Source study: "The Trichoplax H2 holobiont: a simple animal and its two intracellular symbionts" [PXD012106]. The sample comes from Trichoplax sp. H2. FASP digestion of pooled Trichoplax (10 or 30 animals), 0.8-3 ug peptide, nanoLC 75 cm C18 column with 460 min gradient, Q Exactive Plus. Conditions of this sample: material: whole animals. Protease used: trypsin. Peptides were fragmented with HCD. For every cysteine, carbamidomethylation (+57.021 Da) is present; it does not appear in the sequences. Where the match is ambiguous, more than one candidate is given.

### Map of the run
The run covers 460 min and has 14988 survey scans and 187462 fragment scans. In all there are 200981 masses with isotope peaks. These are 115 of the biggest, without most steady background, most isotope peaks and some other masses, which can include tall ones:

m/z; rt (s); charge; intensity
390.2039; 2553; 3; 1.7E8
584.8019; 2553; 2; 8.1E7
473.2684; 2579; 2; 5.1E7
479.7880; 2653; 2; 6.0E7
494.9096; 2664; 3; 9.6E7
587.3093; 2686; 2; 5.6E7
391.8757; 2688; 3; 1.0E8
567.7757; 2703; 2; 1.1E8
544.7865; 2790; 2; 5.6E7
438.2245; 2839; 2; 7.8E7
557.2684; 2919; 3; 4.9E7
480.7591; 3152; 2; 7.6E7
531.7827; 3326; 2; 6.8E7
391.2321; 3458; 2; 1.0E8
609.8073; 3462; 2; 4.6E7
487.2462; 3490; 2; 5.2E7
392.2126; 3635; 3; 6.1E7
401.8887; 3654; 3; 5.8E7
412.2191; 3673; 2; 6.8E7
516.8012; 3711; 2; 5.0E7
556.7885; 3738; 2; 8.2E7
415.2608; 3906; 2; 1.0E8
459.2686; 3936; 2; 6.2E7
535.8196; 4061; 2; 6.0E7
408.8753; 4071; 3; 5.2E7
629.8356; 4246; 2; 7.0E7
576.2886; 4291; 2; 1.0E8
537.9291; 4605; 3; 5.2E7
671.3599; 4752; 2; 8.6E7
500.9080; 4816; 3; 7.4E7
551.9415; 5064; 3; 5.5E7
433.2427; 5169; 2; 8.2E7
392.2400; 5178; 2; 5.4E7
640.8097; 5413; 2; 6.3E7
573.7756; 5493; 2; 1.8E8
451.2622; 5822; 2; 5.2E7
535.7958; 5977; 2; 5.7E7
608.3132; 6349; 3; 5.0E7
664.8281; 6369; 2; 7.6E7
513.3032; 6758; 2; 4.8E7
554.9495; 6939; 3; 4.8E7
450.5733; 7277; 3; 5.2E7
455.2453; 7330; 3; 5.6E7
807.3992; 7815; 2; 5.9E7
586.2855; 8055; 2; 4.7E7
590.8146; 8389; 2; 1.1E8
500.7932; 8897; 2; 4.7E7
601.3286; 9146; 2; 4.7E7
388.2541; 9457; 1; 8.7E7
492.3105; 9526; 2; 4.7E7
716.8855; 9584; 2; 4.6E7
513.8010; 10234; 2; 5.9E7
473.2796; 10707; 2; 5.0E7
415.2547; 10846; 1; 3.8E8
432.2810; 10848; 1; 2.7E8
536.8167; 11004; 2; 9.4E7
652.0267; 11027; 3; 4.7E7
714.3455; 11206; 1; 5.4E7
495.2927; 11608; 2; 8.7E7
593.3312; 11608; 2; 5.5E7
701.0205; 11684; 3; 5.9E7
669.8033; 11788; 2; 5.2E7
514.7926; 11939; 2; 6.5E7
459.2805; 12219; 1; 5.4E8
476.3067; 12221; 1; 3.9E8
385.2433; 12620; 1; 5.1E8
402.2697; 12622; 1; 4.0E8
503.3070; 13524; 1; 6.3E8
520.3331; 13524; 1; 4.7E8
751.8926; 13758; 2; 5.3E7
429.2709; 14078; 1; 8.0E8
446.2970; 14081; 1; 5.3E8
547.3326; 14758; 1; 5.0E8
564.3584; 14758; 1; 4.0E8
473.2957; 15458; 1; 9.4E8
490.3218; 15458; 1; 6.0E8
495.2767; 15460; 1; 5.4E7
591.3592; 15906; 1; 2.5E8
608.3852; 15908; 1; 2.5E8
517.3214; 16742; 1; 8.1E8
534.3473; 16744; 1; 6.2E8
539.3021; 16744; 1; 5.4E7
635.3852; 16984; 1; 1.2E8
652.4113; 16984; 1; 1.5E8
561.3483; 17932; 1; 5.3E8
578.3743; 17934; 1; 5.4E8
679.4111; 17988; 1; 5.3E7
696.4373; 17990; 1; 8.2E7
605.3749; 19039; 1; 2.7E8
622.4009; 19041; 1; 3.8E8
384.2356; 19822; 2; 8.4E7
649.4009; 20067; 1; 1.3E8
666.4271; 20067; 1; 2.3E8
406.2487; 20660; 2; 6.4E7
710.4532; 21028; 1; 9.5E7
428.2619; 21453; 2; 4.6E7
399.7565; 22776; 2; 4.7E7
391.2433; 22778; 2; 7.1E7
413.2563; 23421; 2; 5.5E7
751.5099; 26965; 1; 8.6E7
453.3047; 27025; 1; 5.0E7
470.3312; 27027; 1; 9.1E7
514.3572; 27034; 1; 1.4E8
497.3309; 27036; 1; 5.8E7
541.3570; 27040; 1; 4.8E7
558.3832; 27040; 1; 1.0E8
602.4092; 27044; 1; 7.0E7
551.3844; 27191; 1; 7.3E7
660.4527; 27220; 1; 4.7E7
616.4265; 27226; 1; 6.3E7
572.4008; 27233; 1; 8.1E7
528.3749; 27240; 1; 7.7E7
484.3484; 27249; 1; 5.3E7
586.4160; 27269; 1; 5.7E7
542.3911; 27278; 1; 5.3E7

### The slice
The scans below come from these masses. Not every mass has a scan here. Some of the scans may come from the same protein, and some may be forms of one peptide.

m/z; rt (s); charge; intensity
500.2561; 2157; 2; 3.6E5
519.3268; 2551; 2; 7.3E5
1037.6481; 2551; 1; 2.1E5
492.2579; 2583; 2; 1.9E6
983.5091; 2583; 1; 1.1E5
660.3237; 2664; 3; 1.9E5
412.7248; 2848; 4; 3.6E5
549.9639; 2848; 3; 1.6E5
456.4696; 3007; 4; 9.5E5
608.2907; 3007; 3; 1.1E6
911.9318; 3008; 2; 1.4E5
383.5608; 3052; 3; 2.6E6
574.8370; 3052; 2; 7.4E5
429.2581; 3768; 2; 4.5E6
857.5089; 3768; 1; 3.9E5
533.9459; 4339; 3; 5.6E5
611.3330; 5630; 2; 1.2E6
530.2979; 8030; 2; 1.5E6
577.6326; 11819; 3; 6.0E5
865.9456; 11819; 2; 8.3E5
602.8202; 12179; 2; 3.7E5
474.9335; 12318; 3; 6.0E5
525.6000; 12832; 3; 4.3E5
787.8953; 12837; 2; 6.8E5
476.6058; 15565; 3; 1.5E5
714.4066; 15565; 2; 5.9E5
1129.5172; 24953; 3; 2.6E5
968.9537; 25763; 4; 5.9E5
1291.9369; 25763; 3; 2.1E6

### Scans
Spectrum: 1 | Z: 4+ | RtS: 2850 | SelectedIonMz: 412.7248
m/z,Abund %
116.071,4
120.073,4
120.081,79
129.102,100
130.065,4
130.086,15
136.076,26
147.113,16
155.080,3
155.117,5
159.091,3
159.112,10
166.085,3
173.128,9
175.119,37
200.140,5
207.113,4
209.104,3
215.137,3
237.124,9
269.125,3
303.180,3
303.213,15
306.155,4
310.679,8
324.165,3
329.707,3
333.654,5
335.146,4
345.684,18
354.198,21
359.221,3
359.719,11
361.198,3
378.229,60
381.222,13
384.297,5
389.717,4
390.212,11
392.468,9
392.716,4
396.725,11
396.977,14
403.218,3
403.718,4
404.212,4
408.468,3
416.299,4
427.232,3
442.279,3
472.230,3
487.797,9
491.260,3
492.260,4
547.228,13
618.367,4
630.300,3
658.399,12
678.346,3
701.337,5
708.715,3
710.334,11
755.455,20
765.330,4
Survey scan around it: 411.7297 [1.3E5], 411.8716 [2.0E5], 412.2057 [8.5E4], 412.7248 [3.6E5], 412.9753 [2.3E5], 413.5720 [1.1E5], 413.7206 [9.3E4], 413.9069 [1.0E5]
Match: M(ox)RENFAKPGNALKR
Posterior probability: 99%
Matched peaks:
120.081,imm F
378.229,y_7^2
175.119,y_1
755.455,y_7
303.213,y_2
396.977,precursor-64^4 13C
547.228,b_4
658.399,y_6
396.725,precursor-64^4
200.140,y_3-17^2
701.337,b_6-64
416.299,y_3
765.330,b_6
630.300,b_5-64
408.468,precursor-17^4
442.279,y_8^2
269.125,int(PGN)
329.707,y_6^2

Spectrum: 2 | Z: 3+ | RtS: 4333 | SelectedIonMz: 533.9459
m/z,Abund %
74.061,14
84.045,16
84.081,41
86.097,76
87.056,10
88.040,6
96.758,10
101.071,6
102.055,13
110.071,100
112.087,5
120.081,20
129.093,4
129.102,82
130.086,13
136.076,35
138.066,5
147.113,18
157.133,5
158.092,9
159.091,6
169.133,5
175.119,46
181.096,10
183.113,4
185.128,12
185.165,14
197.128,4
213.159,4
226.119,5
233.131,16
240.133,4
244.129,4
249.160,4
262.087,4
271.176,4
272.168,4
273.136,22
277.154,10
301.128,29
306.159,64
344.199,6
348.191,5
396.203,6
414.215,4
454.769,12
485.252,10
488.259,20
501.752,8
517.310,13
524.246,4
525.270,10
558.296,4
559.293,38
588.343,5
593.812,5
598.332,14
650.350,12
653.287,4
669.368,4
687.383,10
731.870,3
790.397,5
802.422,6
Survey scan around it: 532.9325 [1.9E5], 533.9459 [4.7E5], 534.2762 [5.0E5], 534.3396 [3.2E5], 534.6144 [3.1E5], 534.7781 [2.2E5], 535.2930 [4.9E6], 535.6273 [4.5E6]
Match: HYLALAEDKANQAR
Posterior probability: 99%
Matched peaks:
110.071,imm H
86.097,imm L/I
175.119,y_1
84.081,imm K-17
559.293,y_5
136.076,imm Y
301.128,b_2
273.136,a_2
488.259,y_4
84.045,imm E-18
598.332,b_5
102.055,imm E
650.350,y_12^2
185.128,int(LA)
687.383,y_6
277.154,int(YL)
485.252,b_4
87.056,imm N
158.092,y_1-17
501.752,y_9^2
101.071,imm Q
344.199,y_6^2
396.203,b_3-18
88.040,imm D
802.422,y_7
157.133,int(LA-28)
593.812,y_11^2
348.191,int(YLA)
112.087,imm R-17
244.129,int(DK)
414.215,b_3
669.368,b_6
249.160,int(YL-28)
558.296,y_10^2

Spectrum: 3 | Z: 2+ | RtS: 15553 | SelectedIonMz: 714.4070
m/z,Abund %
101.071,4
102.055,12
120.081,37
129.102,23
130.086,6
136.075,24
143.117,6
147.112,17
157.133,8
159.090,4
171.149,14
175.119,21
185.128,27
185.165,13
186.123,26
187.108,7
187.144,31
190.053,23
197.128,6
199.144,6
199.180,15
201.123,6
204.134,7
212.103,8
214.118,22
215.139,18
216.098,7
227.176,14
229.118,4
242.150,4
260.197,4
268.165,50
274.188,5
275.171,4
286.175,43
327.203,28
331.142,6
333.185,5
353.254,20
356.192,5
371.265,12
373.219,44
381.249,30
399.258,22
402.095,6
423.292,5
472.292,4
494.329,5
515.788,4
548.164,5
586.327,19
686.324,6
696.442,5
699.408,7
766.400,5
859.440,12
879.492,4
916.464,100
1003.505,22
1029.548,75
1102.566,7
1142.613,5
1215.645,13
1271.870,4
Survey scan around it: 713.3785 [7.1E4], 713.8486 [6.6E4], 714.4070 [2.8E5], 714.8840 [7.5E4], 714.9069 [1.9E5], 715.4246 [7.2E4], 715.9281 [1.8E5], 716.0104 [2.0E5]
Match: LATILGCINVPTR
Posterior probability: 99%
Matched peaks:
916.464,y_8
1029.548,y_9
268.165,b_3-18
373.219,y_3
286.175,b_3
187.144,int(TI-28)
381.249,b_4-18
327.203,int(INV)
185.128,b_2
186.123,int(NV-28)
399.258,b_4
214.118,int(NV)
175.119,y_1
586.327,y_5
215.139,int(TI)
199.180,int(IL-28)
227.176,int(IL)
371.265,a_4
859.440,y_7
157.133,a_2
699.408,y_6
331.142,int(LGC)
197.128,int(VP)
1142.613,y_10
494.329,b_5-18
356.192,y_3-17
472.292,y_4

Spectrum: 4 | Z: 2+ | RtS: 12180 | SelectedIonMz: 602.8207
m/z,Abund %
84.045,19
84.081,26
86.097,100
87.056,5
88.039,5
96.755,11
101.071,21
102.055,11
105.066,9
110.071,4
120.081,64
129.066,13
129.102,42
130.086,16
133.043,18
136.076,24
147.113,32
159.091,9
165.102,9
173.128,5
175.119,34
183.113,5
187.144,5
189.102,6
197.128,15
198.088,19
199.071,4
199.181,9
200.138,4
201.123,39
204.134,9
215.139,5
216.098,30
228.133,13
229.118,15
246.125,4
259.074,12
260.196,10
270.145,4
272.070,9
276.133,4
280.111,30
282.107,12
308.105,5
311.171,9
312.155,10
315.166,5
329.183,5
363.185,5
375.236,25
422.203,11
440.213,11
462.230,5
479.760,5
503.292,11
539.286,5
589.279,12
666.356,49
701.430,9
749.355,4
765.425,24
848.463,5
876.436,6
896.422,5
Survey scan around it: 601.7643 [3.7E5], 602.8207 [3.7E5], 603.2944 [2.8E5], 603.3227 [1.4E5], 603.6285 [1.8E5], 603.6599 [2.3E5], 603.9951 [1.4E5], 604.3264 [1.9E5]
Match: (pyro)-QISQVYQTVR
Posterior probability: 99%
Matched peaks:
86.097,imm L/I
666.356,y_5
175.119,y_1
375.236,y_3
136.076,imm Y
765.425,y_6
101.071,imm Q
84.045,a_1
197.128,a_2
422.203,b_4-18
503.292,y_4
440.213,b_4
312.155,b_3
311.171,int(ISQ-18)
539.286,b_5
329.183,int(ISQ)
315.166,int(SQV)

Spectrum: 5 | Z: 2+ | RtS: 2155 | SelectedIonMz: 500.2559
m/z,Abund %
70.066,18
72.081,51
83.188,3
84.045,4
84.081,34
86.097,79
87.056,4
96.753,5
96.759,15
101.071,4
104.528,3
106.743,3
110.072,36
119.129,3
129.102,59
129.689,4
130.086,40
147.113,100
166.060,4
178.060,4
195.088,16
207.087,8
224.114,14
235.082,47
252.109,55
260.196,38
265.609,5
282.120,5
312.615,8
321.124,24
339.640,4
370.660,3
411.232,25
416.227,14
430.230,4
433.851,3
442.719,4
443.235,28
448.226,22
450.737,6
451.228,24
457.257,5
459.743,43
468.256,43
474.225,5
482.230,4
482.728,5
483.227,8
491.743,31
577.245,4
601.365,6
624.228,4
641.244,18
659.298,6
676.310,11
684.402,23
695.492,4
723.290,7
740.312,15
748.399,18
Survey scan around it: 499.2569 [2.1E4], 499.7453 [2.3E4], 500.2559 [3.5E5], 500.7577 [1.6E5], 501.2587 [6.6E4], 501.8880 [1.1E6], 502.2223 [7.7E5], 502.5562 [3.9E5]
Match: NHM(ox)NQVIK
Posterior probability: 99%
Matched peaks:
147.113,y_1
86.097,imm L/I
129.102,y_1-18
252.109,b_2
72.081,imm V
235.082,b_2-17
468.256,precursor-64^2
130.086,y_1-17
260.196,y_2
110.072,imm H
84.081,imm K-17
491.743,precursor-17^2
443.235,y_7^2
411.232,y_7-64^2
321.124,b_5^2
684.402,y_6-64
748.399,y_6
641.244,b_5
740.312,b_6
224.114,a_2
676.310,b_6-64
312.615,b_5-17^2
723.290,b_6-17
601.365,y_5
577.245,b_5-64
87.056,a_1
84.045,imm Q-17
101.071,imm Q
370.660,b_6^2

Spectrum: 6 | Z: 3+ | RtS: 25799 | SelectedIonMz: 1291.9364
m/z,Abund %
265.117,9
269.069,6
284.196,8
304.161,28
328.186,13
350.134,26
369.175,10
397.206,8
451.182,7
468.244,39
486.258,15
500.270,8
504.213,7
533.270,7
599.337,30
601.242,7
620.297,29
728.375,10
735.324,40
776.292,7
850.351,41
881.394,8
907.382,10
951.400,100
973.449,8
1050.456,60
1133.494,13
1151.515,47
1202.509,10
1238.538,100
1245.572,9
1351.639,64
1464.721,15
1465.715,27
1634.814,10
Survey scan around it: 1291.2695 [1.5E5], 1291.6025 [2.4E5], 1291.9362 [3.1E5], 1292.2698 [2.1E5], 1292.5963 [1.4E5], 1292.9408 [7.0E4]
Match: DIVSALECEDLEQDVQTYEGLLLSTVTDDSTQER via the M+2 peak
Posterior probability: 95%
Matched peaks:
1238.538,y_11
951.400,y_8
1351.639,y_12
1050.456,y_9
1151.515,y_10
850.351,y_7
735.324,y_6
468.244,b_5-18
599.337,b_6
620.297,y_5
304.161,y_2
1465.715,y_13 13C
350.134,int(YEG)
486.258,b_5
1464.721,y_13
1133.494,y_10-18
328.186,b_3
728.375,b_7
1634.814,y_15
1245.572,b_11
265.117,int(TY)
284.196,int(GLL)
397.206,b_4-18
451.182,int(TYEG)
533.270,y_4

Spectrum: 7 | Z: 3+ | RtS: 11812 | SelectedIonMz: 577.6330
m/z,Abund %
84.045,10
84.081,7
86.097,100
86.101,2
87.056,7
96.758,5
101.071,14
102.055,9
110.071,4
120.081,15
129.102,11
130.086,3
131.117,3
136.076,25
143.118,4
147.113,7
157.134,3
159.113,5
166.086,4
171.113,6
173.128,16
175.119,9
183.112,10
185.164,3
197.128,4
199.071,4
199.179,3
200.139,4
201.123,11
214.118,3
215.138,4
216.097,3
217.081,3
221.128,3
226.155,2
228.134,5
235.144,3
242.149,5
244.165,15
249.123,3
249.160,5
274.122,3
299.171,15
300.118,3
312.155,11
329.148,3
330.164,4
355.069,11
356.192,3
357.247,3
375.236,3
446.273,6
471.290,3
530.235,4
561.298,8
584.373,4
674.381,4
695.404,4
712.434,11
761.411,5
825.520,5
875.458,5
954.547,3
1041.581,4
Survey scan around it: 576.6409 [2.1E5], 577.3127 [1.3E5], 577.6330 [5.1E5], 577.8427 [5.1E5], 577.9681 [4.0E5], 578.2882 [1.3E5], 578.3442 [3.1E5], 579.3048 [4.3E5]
Match: ICQQVNINSLDASIR
Posterior probability: 99%
Matched peaks:
86.097,imm L/I
101.071,imm Q
84.045,imm Q-17
175.119,y_1
561.298,y_5
87.056,imm N
446.273,y_4
875.458,y_8
761.411,y_7
674.381,y_6
530.235,b_4
274.122,b_2
375.236,y_3
356.192,int(QQV)
Probable co-eluting peptide: LSEIQLNLPK (2+, m/z 577.84): y_1 147.113, b_2 201.123, y_2 244.165, b_3 330.164, y_3 357.247, y_4 471.290, y_5 584.373, y_6 712.434, y_7 825.520

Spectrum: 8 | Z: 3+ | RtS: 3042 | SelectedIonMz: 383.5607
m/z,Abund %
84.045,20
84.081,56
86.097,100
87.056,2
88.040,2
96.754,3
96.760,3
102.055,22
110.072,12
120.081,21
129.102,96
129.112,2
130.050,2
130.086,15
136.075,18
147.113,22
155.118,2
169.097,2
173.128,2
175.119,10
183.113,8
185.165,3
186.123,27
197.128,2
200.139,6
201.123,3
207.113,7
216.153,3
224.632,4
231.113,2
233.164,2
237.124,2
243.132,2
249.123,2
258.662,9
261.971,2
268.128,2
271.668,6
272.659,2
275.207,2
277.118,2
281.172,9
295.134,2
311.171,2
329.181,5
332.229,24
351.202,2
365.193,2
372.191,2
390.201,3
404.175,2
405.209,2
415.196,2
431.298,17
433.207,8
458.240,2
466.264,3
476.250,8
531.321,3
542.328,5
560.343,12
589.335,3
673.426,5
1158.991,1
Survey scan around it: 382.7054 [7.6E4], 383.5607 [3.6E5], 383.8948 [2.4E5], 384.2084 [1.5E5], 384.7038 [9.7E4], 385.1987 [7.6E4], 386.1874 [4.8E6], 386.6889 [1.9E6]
Match: AKEFIEVGKK
Posterior probability: 99%
Matched peaks:
86.097,imm L/I
129.102,y_1-18
84.081,imm K-17
186.123,int(GK)
332.229,y_3
102.055,imm E
147.113,y_1
120.081,imm F
84.045,imm E-18
431.298,y_4
130.086,y_1-17
560.343,y_5
183.113,b_2-17
476.250,b_4
271.668,y_5-18^2
200.139,b_2
542.328,y_5-18
329.181,b_3
673.426,y_6
216.153,y_4^2
390.201,int(EFI)
589.335,b_5
466.264,y_8-18^2
249.123,int(EF-28)
311.171,b_3-18
275.207,y_2
277.118,int(EF)
458.240,b_4-18
243.132,int(IE)
372.191,int(EFI-18)

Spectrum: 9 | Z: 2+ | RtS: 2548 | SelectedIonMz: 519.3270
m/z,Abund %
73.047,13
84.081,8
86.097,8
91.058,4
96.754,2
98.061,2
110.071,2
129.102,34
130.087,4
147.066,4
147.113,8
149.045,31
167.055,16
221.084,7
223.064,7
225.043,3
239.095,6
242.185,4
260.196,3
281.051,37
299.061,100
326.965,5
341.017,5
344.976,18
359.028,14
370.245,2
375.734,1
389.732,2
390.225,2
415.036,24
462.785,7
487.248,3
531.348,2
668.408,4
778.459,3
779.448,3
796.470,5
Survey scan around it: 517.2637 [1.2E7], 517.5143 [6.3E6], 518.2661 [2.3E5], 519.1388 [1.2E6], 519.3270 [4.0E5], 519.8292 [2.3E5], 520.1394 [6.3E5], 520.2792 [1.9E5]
Match: IKQHASILK
Posterior probability: 90%
Matched peaks:
129.102,y_1-18
84.081,imm K-17
147.113,y_1
86.097,imm L/I
462.785,y_8^2
796.470,y_7
668.408,y_6
130.087,y_1-17
242.185,b_2
779.448,y_7-17
260.196,y_2
778.459,b_7
531.348,y_5
389.732,b_7^2
370.245,b_3
390.225,y_7-17^2
110.071,imm H

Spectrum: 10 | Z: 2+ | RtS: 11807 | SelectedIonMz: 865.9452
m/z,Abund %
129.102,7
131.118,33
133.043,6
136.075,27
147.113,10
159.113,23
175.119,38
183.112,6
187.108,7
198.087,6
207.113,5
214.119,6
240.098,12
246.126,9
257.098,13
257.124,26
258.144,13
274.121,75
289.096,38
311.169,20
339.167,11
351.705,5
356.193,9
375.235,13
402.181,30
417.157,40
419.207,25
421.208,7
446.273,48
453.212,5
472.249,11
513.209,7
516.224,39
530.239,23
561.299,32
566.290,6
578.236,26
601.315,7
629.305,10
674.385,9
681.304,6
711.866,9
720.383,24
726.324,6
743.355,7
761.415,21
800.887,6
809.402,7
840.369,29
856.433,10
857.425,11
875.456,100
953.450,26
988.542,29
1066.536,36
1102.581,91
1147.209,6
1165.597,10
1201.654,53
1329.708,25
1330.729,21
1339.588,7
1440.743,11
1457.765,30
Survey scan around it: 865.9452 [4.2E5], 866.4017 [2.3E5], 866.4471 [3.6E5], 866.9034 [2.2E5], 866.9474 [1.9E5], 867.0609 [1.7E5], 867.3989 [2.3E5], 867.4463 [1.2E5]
Same neutral mass as scan 7, in a different charge state and at about the same time. The peaks in common include that scan's b_4, y_1, y_3, y_4, y_5, y_6, y_7 and y_8.
Match: ICQQVNINSLDASIR
Posterior probability: 99%
Matched peaks:
875.456,y_8
1102.581,y_10
274.121,b_2
1201.654,y_11
446.273,y_4
417.157,int(CQQ)
516.224,int(CQQV)
289.096,int(CQ)
175.119,y_1
561.299,y_5
402.181,b_3
1457.765,y_13
988.542,y_9
953.450,b_8-17
257.124,int(QQ)
1329.708,y_12
720.383,y_13-18^2
530.239,b_4
761.415,y_7
375.235,y_3
1440.743,y_13-17
857.425,precursor-17^2
856.433,b_7
629.305,b_5
674.385,y_6
246.126,a_2
356.193,int(QQV)
743.355,b_6
809.402,y_14^2
513.209,b_4-17
601.315,a_5
800.887,y_14-17^2
133.043,imm C(cam)
214.119,int(VN)
726.324,b_6-17

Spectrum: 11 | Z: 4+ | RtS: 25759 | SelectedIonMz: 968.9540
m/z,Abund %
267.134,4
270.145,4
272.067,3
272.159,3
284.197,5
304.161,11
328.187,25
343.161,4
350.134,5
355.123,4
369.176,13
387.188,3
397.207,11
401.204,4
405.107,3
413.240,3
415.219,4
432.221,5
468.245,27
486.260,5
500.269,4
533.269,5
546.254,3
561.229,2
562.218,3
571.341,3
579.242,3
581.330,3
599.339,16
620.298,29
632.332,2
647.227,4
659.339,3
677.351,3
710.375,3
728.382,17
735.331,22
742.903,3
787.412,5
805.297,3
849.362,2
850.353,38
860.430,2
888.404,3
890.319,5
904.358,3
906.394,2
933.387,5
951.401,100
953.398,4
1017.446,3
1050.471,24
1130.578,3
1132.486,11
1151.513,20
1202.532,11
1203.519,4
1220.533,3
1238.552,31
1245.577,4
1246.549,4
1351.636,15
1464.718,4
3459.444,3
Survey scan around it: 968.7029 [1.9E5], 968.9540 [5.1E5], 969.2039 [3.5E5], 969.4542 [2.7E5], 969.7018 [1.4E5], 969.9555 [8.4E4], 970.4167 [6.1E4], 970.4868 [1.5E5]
Match: DIVSALECEDLEQDVQTYEGLLLSTVTDDSTQER via the M+1 peak
Posterior probability: 98%
Matched peaks:
951.401,y_8
850.353,y_7
1238.552,y_11
620.298,y_5
468.245,b_5-18
328.187,b_3
1050.471,y_9
735.331,y_6
1151.513,y_10
728.382,b_7
599.339,b_6
1351.636,y_12
397.207,b_4-18
304.161,y_2
1132.486,b_10
486.260,b_5
432.221,y_3
933.387,y_8-18
533.269,y_4
350.134,int(YEG)
284.197,int(GLL)
343.161,int(QDV)
267.134,y_4^2
415.219,b_4
1245.577,b_11
401.204,int(SALE)
1464.718,y_13
888.404,b_8
571.341,a_6
1220.533,y_11-18
581.330,b_6-18
405.107,int(CED)
272.159,int(SAL)
710.375,b_7-18
1017.446,b_9
413.240,int(EGLL)

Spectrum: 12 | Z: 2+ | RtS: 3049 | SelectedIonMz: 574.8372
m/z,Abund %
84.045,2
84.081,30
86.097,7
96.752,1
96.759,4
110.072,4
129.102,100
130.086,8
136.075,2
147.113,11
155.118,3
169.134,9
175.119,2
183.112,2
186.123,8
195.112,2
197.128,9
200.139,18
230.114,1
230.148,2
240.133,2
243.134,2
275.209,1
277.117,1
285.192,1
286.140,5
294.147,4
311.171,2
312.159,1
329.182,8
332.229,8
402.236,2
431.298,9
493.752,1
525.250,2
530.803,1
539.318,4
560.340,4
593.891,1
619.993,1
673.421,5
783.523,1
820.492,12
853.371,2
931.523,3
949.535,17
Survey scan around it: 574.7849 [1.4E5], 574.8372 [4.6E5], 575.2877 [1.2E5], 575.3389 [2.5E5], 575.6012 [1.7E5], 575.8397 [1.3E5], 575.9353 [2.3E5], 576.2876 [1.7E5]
Same neutral mass as scan 8, at another charge and at about the same time. Recurring here: that scan's b_2, b_3, y_1, y_2, y_3, y_4, y_5 and y_6.
Match: AKEFIEVGKK
Posterior probability: 99%
Matched peaks:
129.102,y_1-18
84.081,imm K-17
200.139,b_2
949.535,y_8
820.492,y_7
147.113,y_1
431.298,y_4
329.182,b_3
332.229,y_3
130.086,y_1-17
86.097,imm L/I
673.421,y_6
286.140,int(EVG)
560.340,y_5
539.318,y_9^2
931.523,y_8-18
311.171,b_3-18
183.112,b_2-17
402.236,y_7-17^2
84.045,imm E-18
285.192,int(VGK)
275.209,y_2
312.159,b_3-17
530.803,y_9-17^2

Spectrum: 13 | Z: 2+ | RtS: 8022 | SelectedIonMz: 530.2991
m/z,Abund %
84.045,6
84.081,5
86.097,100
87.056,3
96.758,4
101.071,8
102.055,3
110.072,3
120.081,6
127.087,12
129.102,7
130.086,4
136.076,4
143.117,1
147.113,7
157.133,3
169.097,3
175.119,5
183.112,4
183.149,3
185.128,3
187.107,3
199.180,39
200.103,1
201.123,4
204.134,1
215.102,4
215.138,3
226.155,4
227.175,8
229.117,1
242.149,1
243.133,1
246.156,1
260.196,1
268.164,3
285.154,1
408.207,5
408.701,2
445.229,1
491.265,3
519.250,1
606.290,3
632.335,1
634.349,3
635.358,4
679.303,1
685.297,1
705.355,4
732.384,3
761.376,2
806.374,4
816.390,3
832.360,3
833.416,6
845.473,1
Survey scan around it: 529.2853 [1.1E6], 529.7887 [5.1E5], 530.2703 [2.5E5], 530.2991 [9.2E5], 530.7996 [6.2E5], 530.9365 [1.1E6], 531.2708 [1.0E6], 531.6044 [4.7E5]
Match: LIQVDCAIK
Posterior probability: 99%
Matched peaks:
86.097,imm L/I
199.180,a_2
227.175,b_2
101.071,imm Q
147.113,y_1
129.102,y_1-18
84.045,imm Q-17
833.416,y_7
84.081,imm K-17
408.207,y_7-18^2
130.086,y_1-17
215.102,int(VD)
705.355,y_6
157.133,int(AI-28)
606.290,y_5
187.107,int(VD-28)
816.390,y_7-17
185.128,int(AI)
491.265,y_4
408.701,y_7-17^2
242.149,int(IQ)
260.196,y_2

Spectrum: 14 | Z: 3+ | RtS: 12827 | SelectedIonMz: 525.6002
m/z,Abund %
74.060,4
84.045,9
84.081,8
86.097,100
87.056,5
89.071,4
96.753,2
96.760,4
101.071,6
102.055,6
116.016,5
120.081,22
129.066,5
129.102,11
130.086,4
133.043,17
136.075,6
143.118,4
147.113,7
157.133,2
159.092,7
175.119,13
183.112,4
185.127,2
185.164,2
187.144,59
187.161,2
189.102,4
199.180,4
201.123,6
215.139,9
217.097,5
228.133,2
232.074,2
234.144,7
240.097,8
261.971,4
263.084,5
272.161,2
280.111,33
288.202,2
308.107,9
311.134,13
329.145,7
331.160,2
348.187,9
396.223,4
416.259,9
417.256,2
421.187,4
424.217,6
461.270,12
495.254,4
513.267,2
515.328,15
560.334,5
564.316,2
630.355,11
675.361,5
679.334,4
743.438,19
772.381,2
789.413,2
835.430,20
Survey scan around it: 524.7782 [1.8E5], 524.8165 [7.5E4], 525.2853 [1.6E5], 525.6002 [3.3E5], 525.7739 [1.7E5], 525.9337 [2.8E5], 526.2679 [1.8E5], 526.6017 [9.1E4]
Match: EQALACLNDVINSK
Posterior probability: 99%
Matched peaks:
86.097,imm L/I
133.043,imm C(cam)
311.134,b_3-18
461.270,y_4
129.102,y_1-18
84.045,imm E-18
348.187,y_3
84.081,imm K-17
240.097,b_2-18
234.144,y_2
147.113,y_1
329.145,b_3
424.217,b_4-18
102.055,a_1
101.071,imm Q
87.056,imm N
560.334,y_5
675.361,y_6
495.254,b_5-18
130.086,y_1-17
74.060,y_1^2
513.267,b_5
331.160,y_3-17
789.413,y_7
272.161,y_5-17^2
772.381,y_7-17

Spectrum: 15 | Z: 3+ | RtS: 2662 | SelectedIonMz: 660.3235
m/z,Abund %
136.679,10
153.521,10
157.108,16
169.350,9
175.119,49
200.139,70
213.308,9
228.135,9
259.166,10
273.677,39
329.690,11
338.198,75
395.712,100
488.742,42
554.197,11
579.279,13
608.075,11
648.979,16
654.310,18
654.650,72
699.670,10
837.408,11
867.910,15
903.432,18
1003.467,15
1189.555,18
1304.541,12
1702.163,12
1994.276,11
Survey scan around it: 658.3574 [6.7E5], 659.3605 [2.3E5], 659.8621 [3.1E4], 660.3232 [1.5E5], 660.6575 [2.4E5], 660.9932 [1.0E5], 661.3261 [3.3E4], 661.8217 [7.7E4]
Match: NLTERPYEADDEKSRR
Posterior probability: 90%
Matched peaks:
395.712,y_6^2
338.198,y_5^2
654.650,precursor-17^3
200.139,a_2
175.119,y_1
488.742,y_8^2
273.677,y_4^2
654.310,precursor-18^3
1189.555,b_10
157.108,y_1-18
867.910,y_14-17^2
1003.467,b_8
329.690,y_5-17^2
228.135,b_2

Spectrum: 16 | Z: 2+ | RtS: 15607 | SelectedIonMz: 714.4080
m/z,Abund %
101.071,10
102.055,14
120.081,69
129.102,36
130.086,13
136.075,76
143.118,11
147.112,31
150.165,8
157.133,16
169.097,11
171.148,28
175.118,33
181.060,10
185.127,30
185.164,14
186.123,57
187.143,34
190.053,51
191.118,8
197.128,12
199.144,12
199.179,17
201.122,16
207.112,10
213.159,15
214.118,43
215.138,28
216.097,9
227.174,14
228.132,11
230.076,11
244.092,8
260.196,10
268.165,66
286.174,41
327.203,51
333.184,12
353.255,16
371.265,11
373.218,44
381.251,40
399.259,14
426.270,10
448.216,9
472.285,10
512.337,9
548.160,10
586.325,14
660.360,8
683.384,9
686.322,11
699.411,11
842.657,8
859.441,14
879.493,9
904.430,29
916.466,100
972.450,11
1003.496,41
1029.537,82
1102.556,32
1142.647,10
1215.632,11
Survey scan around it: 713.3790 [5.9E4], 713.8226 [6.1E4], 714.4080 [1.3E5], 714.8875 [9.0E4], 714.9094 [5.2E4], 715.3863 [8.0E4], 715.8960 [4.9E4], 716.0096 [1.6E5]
Same precursor as scan 3. Shared peaks include that scan's y_1, y_3, y_4, y_5, y_6, y_7, y_8 and y_9.
Match: LATILGCINVPTR
Posterior probability: 99%
Matched peaks:
916.466,y_8
1029.537,y_9
268.165,b_3-18
327.203,int(INV)
373.218,y_3
286.174,b_3
381.251,b_4-18
175.118,y_1
185.127,b_2
157.133,a_2
586.325,y_5
399.259,b_4
859.441,y_7
699.411,y_6
371.265,a_4
472.285,y_4
512.337,b_5

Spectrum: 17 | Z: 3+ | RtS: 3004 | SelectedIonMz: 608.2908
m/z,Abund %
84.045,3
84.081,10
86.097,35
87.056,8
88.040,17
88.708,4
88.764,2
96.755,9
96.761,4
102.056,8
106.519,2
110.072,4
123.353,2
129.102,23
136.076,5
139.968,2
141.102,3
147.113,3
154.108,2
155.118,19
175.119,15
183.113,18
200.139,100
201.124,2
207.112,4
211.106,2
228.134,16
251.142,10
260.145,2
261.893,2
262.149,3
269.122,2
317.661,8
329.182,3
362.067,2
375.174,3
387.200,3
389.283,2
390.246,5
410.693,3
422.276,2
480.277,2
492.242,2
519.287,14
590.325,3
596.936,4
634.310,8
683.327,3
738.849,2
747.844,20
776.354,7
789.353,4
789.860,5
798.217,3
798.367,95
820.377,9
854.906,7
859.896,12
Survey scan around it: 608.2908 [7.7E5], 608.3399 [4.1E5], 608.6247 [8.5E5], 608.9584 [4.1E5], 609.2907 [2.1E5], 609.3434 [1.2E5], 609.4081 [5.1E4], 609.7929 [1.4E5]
Relative to scan 15, this peptide measures about 156.10 Da lighter. Recurring here: scan 15's b_2 and y_1. Moved by the same mass, divided by the ion's charge: that scan's y_5^2 to 260.145 (y_4^2 here), y_6^2 to 317.661 (y_5^2 here), y_8^2 to 410.693 (y_7^2 here).
Match: NLTERPYEADDEKSR
Posterior probability: 99%
Matched peaks:
200.139,a_2
798.367,y_13^2
86.097,imm L/I
747.844,y_12^2
88.040,imm D
228.134,b_2
175.119,y_1
519.287,y_4
84.081,imm K-17
251.142,y_4-18^2
820.377,y_7
87.056,a_1
317.661,y_5^2
634.310,y_5
102.056,imm E
854.906,y_14^2
136.076,imm Y
789.860,y_13-17^2
390.246,y_3
789.353,y_13-18^2
375.174,y_6^2
84.045,imm E-18
387.200,int(TER)
410.693,y_7^2
262.149,y_2
329.182,b_3
683.327,y_11^2
211.106,b_2-17
260.145,y_4^2

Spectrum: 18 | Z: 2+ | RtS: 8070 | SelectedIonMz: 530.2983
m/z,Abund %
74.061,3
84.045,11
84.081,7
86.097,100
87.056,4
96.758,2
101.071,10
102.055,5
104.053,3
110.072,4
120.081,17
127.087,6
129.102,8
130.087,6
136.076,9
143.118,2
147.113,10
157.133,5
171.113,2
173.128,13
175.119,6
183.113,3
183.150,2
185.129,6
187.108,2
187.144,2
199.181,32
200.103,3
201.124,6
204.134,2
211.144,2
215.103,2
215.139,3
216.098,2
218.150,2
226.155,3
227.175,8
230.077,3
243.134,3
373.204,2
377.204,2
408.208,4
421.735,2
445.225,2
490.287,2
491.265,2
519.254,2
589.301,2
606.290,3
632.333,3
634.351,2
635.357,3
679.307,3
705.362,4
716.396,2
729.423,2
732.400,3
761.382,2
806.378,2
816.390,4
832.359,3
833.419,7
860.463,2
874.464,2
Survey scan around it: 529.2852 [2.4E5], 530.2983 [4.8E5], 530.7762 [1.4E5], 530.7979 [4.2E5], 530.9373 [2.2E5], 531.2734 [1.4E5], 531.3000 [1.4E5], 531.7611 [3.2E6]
Same precursor as scan 13. Shared peaks include scan 13's b_2, y_1, y_4, y_5, y_6 and y_7.
Match: LIQVDCAIK
Posterior probability: 98%
Matched peaks:
86.097,imm L/I
199.181,a_2
84.045,imm Q-17
101.071,imm Q
147.113,y_1
129.102,y_1-18
227.175,b_2
84.081,imm K-17
833.419,y_7
185.129,int(AI)
130.087,y_1-17
157.133,int(AI-28)
705.362,y_6
408.208,y_7-18^2
816.390,y_7-17
606.290,y_5
491.265,y_4
215.103,int(VD)
187.108,int(VD-28)

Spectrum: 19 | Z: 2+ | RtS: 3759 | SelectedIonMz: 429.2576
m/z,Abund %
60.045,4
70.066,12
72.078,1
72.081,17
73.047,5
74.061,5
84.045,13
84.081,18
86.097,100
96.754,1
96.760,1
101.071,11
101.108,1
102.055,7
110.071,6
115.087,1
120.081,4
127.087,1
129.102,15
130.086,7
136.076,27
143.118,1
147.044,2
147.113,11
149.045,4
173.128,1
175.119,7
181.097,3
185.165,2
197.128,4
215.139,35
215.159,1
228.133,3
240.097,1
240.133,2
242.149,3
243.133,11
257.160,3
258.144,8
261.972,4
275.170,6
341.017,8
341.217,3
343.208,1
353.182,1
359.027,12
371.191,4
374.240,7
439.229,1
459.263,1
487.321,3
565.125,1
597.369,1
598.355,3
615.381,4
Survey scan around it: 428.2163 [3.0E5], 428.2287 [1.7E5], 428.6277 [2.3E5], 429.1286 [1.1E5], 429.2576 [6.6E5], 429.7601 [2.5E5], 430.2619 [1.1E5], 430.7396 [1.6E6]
Match: LEQLVQK
Posterior probability: 99%
Matched peaks:
86.097,imm L/I
215.139,a_2
84.081,imm K-17
72.081,imm V
129.102,y_1-18
84.045,imm E-18
101.071,imm Q
243.133,b_2
147.113,y_1
258.144,y_2-17
374.240,y_3
102.055,imm E
130.086,y_1-17
275.170,y_2
615.381,y_5
371.191,b_3
598.355,y_5-17
487.321,y_4
242.149,int(QL)
257.160,y_2-18
228.133,int(VQ)
341.217,int(QLV)
353.182,b_3-18
101.108,imm K

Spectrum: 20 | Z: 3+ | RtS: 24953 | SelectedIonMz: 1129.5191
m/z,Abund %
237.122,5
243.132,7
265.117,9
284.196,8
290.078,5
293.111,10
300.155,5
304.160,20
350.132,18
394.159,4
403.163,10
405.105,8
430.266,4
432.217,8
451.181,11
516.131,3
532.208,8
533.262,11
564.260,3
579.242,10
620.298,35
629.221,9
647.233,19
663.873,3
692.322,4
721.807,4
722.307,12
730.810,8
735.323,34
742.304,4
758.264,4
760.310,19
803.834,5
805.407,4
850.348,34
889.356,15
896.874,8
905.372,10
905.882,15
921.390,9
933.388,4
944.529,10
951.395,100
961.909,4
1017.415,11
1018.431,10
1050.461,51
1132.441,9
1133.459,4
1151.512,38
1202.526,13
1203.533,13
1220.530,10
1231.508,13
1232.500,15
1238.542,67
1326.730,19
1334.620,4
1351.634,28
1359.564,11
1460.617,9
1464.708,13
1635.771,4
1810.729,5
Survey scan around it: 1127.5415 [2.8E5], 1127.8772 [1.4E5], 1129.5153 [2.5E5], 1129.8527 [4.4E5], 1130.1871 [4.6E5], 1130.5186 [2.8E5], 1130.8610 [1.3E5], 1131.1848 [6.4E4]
Match: LECEDLEQDVQTYEGLLLSTVTDDSTQER
Posterior probability: 99%
Matched peaks:
951.395,y_8
1238.542,y_11
1050.461,y_9
1151.512,y_10
620.298,y_5
850.348,y_7
735.323,y_6
1351.634,y_12
304.160,y_2
760.310,b_6
647.233,b_5
350.132,int(YEG)
889.356,b_7
1464.708,y_13
1231.508,b_10
533.262,y_4
1017.415,b_8
1359.564,b_11
451.181,int(TYEG)
293.111,int(YE)
1220.530,y_11-18
403.163,b_3
265.117,int(TY)
629.221,b_5-18
1132.441,b_9
1460.617,b_12
532.208,b_4
284.196,int(GLL)
405.105,int(CED)
432.217,y_3
243.132,b_2
237.122,int(TY-28)
300.155,int(EGL)
290.078,int(EC)
394.159,int(TYE)
933.388,y_8-18
742.304,b_6-18

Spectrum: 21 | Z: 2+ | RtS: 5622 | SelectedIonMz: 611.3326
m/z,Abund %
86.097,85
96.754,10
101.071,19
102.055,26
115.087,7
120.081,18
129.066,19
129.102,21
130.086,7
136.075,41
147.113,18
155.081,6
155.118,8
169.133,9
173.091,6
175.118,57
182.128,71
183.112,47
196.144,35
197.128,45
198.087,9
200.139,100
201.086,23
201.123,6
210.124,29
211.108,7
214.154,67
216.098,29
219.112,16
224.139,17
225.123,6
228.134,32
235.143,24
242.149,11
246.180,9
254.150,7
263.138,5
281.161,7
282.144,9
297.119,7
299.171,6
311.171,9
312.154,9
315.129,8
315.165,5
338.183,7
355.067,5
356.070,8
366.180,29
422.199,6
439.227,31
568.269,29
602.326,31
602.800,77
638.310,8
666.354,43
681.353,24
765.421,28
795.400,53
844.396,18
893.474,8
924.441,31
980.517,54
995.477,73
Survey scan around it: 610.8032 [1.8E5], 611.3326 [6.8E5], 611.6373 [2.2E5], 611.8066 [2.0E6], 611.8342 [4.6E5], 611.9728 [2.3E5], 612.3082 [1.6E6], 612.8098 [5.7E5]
Against scan 4, this peptide measures about 17.02 Da heavier. Shared peaks include scan 4's y_1, y_5 and y_6.
Match: QISQVYQTVR
Posterior probability: 99%
Matched peaks:
86.097,imm L/I
214.154,a_2
175.118,y_1
980.517,y_8
666.354,y_5
136.075,imm Y
602.326,precursor-18^2
439.227,b_4-18
765.421,y_6
101.071,a_1
224.139,b_2-18
242.149,b_2
312.154,b_3-17
311.171,b_3-18
893.474,y_7
225.123,b_2-17
315.165,int(SQV)
Probable co-eluting peptide: QVAENLETYR (2+, m/z 611.81): b_2 228.134, b_3 299.171, y_2 338.183, y_4 568.269, y_5 681.353, y_6 795.400, y_7 924.441, y_8 995.477

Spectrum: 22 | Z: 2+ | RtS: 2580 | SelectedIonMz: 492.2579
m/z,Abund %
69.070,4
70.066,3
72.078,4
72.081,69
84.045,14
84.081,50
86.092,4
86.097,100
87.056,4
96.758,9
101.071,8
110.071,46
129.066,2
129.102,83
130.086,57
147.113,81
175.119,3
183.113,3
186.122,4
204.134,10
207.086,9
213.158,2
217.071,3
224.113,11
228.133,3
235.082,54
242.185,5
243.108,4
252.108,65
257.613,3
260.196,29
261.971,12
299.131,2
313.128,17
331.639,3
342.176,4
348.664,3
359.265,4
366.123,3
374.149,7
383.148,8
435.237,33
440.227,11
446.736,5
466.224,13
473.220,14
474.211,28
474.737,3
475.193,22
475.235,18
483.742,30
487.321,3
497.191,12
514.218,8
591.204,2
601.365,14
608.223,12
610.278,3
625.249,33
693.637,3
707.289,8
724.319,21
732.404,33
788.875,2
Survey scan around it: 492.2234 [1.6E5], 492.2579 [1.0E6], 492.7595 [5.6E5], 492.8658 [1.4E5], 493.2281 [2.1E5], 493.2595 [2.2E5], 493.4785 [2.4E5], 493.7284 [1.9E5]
Against scan 5, this peptide measures about 16.00 Da lighter. The peaks in common include that scan's b_2, y_1, y_2 and y_5. Moved by the same mass, divided by the ion's charge: that scan's b_5 to 625.249, b_5^2 to 313.128, b_6 to 724.319, y_6 to 732.404, y_7^2 to 435.237.
Match: NHMNQVIK
Posterior probability: 99%
Matched peaks:
86.097,imm L/I
129.102,y_1-18
147.113,y_1
72.081,imm V
252.108,b_2
130.086,y_1-17
235.082,b_2-17
84.081,imm K-17
110.071,imm H
435.237,y_7^2
732.404,y_6
625.249,b_5
483.742,precursor-17^2
260.196,y_2
724.319,b_6
313.128,b_5^2
84.045,imm Q-17
601.365,y_5
608.223,b_5-17
497.191,b_4
224.113,a_2
707.289,b_6-17
101.071,imm Q
383.148,b_3
374.149,int(MNQ)
242.185,y_2-18
87.056,a_1
243.108,int(NQ)
342.176,int(NQV)
359.265,y_3
228.133,int(QV)
366.123,b_3-17
487.321,y_4
213.158,int(VI)

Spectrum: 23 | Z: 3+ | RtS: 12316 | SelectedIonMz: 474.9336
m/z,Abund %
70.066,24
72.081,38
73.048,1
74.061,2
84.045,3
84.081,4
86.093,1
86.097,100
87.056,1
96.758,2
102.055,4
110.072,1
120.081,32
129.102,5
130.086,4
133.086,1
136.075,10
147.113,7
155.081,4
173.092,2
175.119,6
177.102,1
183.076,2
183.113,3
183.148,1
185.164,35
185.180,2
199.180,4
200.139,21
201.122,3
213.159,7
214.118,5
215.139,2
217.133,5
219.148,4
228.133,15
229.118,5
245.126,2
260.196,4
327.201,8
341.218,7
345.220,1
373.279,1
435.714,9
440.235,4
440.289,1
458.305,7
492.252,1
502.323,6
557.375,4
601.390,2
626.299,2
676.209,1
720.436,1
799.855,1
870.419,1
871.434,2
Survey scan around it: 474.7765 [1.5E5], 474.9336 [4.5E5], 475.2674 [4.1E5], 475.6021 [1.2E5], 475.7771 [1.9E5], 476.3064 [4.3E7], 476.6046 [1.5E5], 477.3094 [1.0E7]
Match: LVNLIPFADQHR
Posterior probability: 99%
Matched peaks:
86.097,imm L/I
72.081,imm V
185.164,a_2
120.081,imm F
70.066,imm P
200.139,int(NL-28)
228.133,int(NL)
435.714,y_7^2
327.201,b_3
213.159,b_2
341.218,int(NLI)
175.119,y_1
214.118,int(VN)
217.133,int(PF-28)
440.235,y_3
84.045,imm Q-17
245.126,int(PF)
626.299,y_5
870.419,y_7
87.056,imm N
440.289,b_4
492.252,y_8^2
110.072,imm H

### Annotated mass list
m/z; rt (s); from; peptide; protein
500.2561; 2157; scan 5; NHM(ox)NQVIK; eIF3a PCI domain-containing protein (B3S2S1)
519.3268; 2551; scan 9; IKQHASILK; eIF3a PCI domain-containing protein (B3S2S1)
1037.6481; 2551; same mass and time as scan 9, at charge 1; IKQHASILK; eIF3a PCI domain-containing protein (B3S2S1)
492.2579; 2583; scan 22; NHMNQVIK; eIF3a PCI domain-containing protein (B3S2S1)
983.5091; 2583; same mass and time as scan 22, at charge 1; NHMNQVIK; eIF3a PCI domain-containing protein (B3S2S1)
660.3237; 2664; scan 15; NLTERPYEADDEKSRR; eIF3a PCI domain-containing protein (B3S2S1)
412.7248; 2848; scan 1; M(ox)RENFAKPGNALKR; eIF3a PCI domain-containing protein (B3S2S1)
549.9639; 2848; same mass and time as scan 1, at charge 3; M(ox)RENFAKPGNALKR; eIF3a PCI domain-containing protein (B3S2S1)
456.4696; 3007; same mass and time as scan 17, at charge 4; NLTERPYEADDEKSR; eIF3a PCI domain-containing protein (B3S2S1)
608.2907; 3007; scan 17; NLTERPYEADDEKSR; eIF3a PCI domain-containing protein (B3S2S1)
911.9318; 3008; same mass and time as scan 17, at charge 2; NLTERPYEADDEKSR; eIF3a PCI domain-containing protein (B3S2S1)
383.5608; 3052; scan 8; AKEFIEVGKK; eIF3a PCI domain-containing protein (B3S2S1)
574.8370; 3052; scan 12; AKEFIEVGKK; eIF3a PCI domain-containing protein (B3S2S1)
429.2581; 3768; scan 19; LEQLVQK; eIF3a PCI domain-containing protein (B3S2S1)
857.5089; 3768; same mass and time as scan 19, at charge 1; LEQLVQK; eIF3a PCI domain-containing protein (B3S2S1)
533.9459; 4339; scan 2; HYLALAEDKANQAR; eIF3a PCI domain-containing protein (B3S2S1)
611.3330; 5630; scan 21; QISQVYQTVR; eIF3a PCI domain-containing protein (B3S2S1)
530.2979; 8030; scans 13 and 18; LIQVDCAIK; eIF3a PCI domain-containing protein (B3S2S1)
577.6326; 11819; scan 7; ICQQVNINSLDASIR; eIF3a PCI domain-containing protein (B3S2S1)
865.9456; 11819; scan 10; ICQQVNINSLDASIR; eIF3a PCI domain-containing protein (B3S2S1)
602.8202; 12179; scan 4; (pyro)-QISQVYQTVR; eIF3a PCI domain-containing protein (B3S2S1)
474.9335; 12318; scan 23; LVNLIPFADQHR; eIF3a PCI domain-containing protein (B3S2S1)
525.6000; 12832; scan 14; EQALACLNDVINSK; eIF3a PCI domain-containing protein (B3S2S1)
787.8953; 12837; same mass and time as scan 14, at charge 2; EQALACLNDVINSK; eIF3a PCI domain-containing protein (B3S2S1)
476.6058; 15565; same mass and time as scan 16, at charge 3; LATILGCINVPTR; eIF3a PCI domain-containing protein (B3S2S1)
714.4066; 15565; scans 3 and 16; LATILGCINVPTR; eIF3a PCI domain-containing protein (B3S2S1)
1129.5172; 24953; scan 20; LECEDLEQDVQTYEGLLLSTVTDDSTQER; eIF3a PCI domain-containing protein (B3S2S1)
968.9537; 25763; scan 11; DIVSALECEDLEQDVQTYEGLLLSTVTDDSTQER via the M+1 peak; eIF3a PCI domain-containing protein (B3S2S1)
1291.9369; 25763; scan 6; DIVSALECEDLEQDVQTYEGLLLSTVTDDSTQER via the M+2 peak; eIF3a PCI domain-containing protein (B3S2S1)

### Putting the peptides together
- Scans 1, 2, 3, 4, 5, 6, 7, 8, 9, 10, 11, 12, 13, 14, 15, 16, 17, 18, 19, 20, 21, 22 and 23: 16 peptides of eIF3a PCI domain-containing protein (TRIADDRAFT_50583, B3S2S1, Trichoplax adhaerens). These scans cover residues 1-38, 77-105, 110-143, 206-213, 237-245, 339-367, 440-449, 453-464, 548-554 and 560-568 of its 597 residues.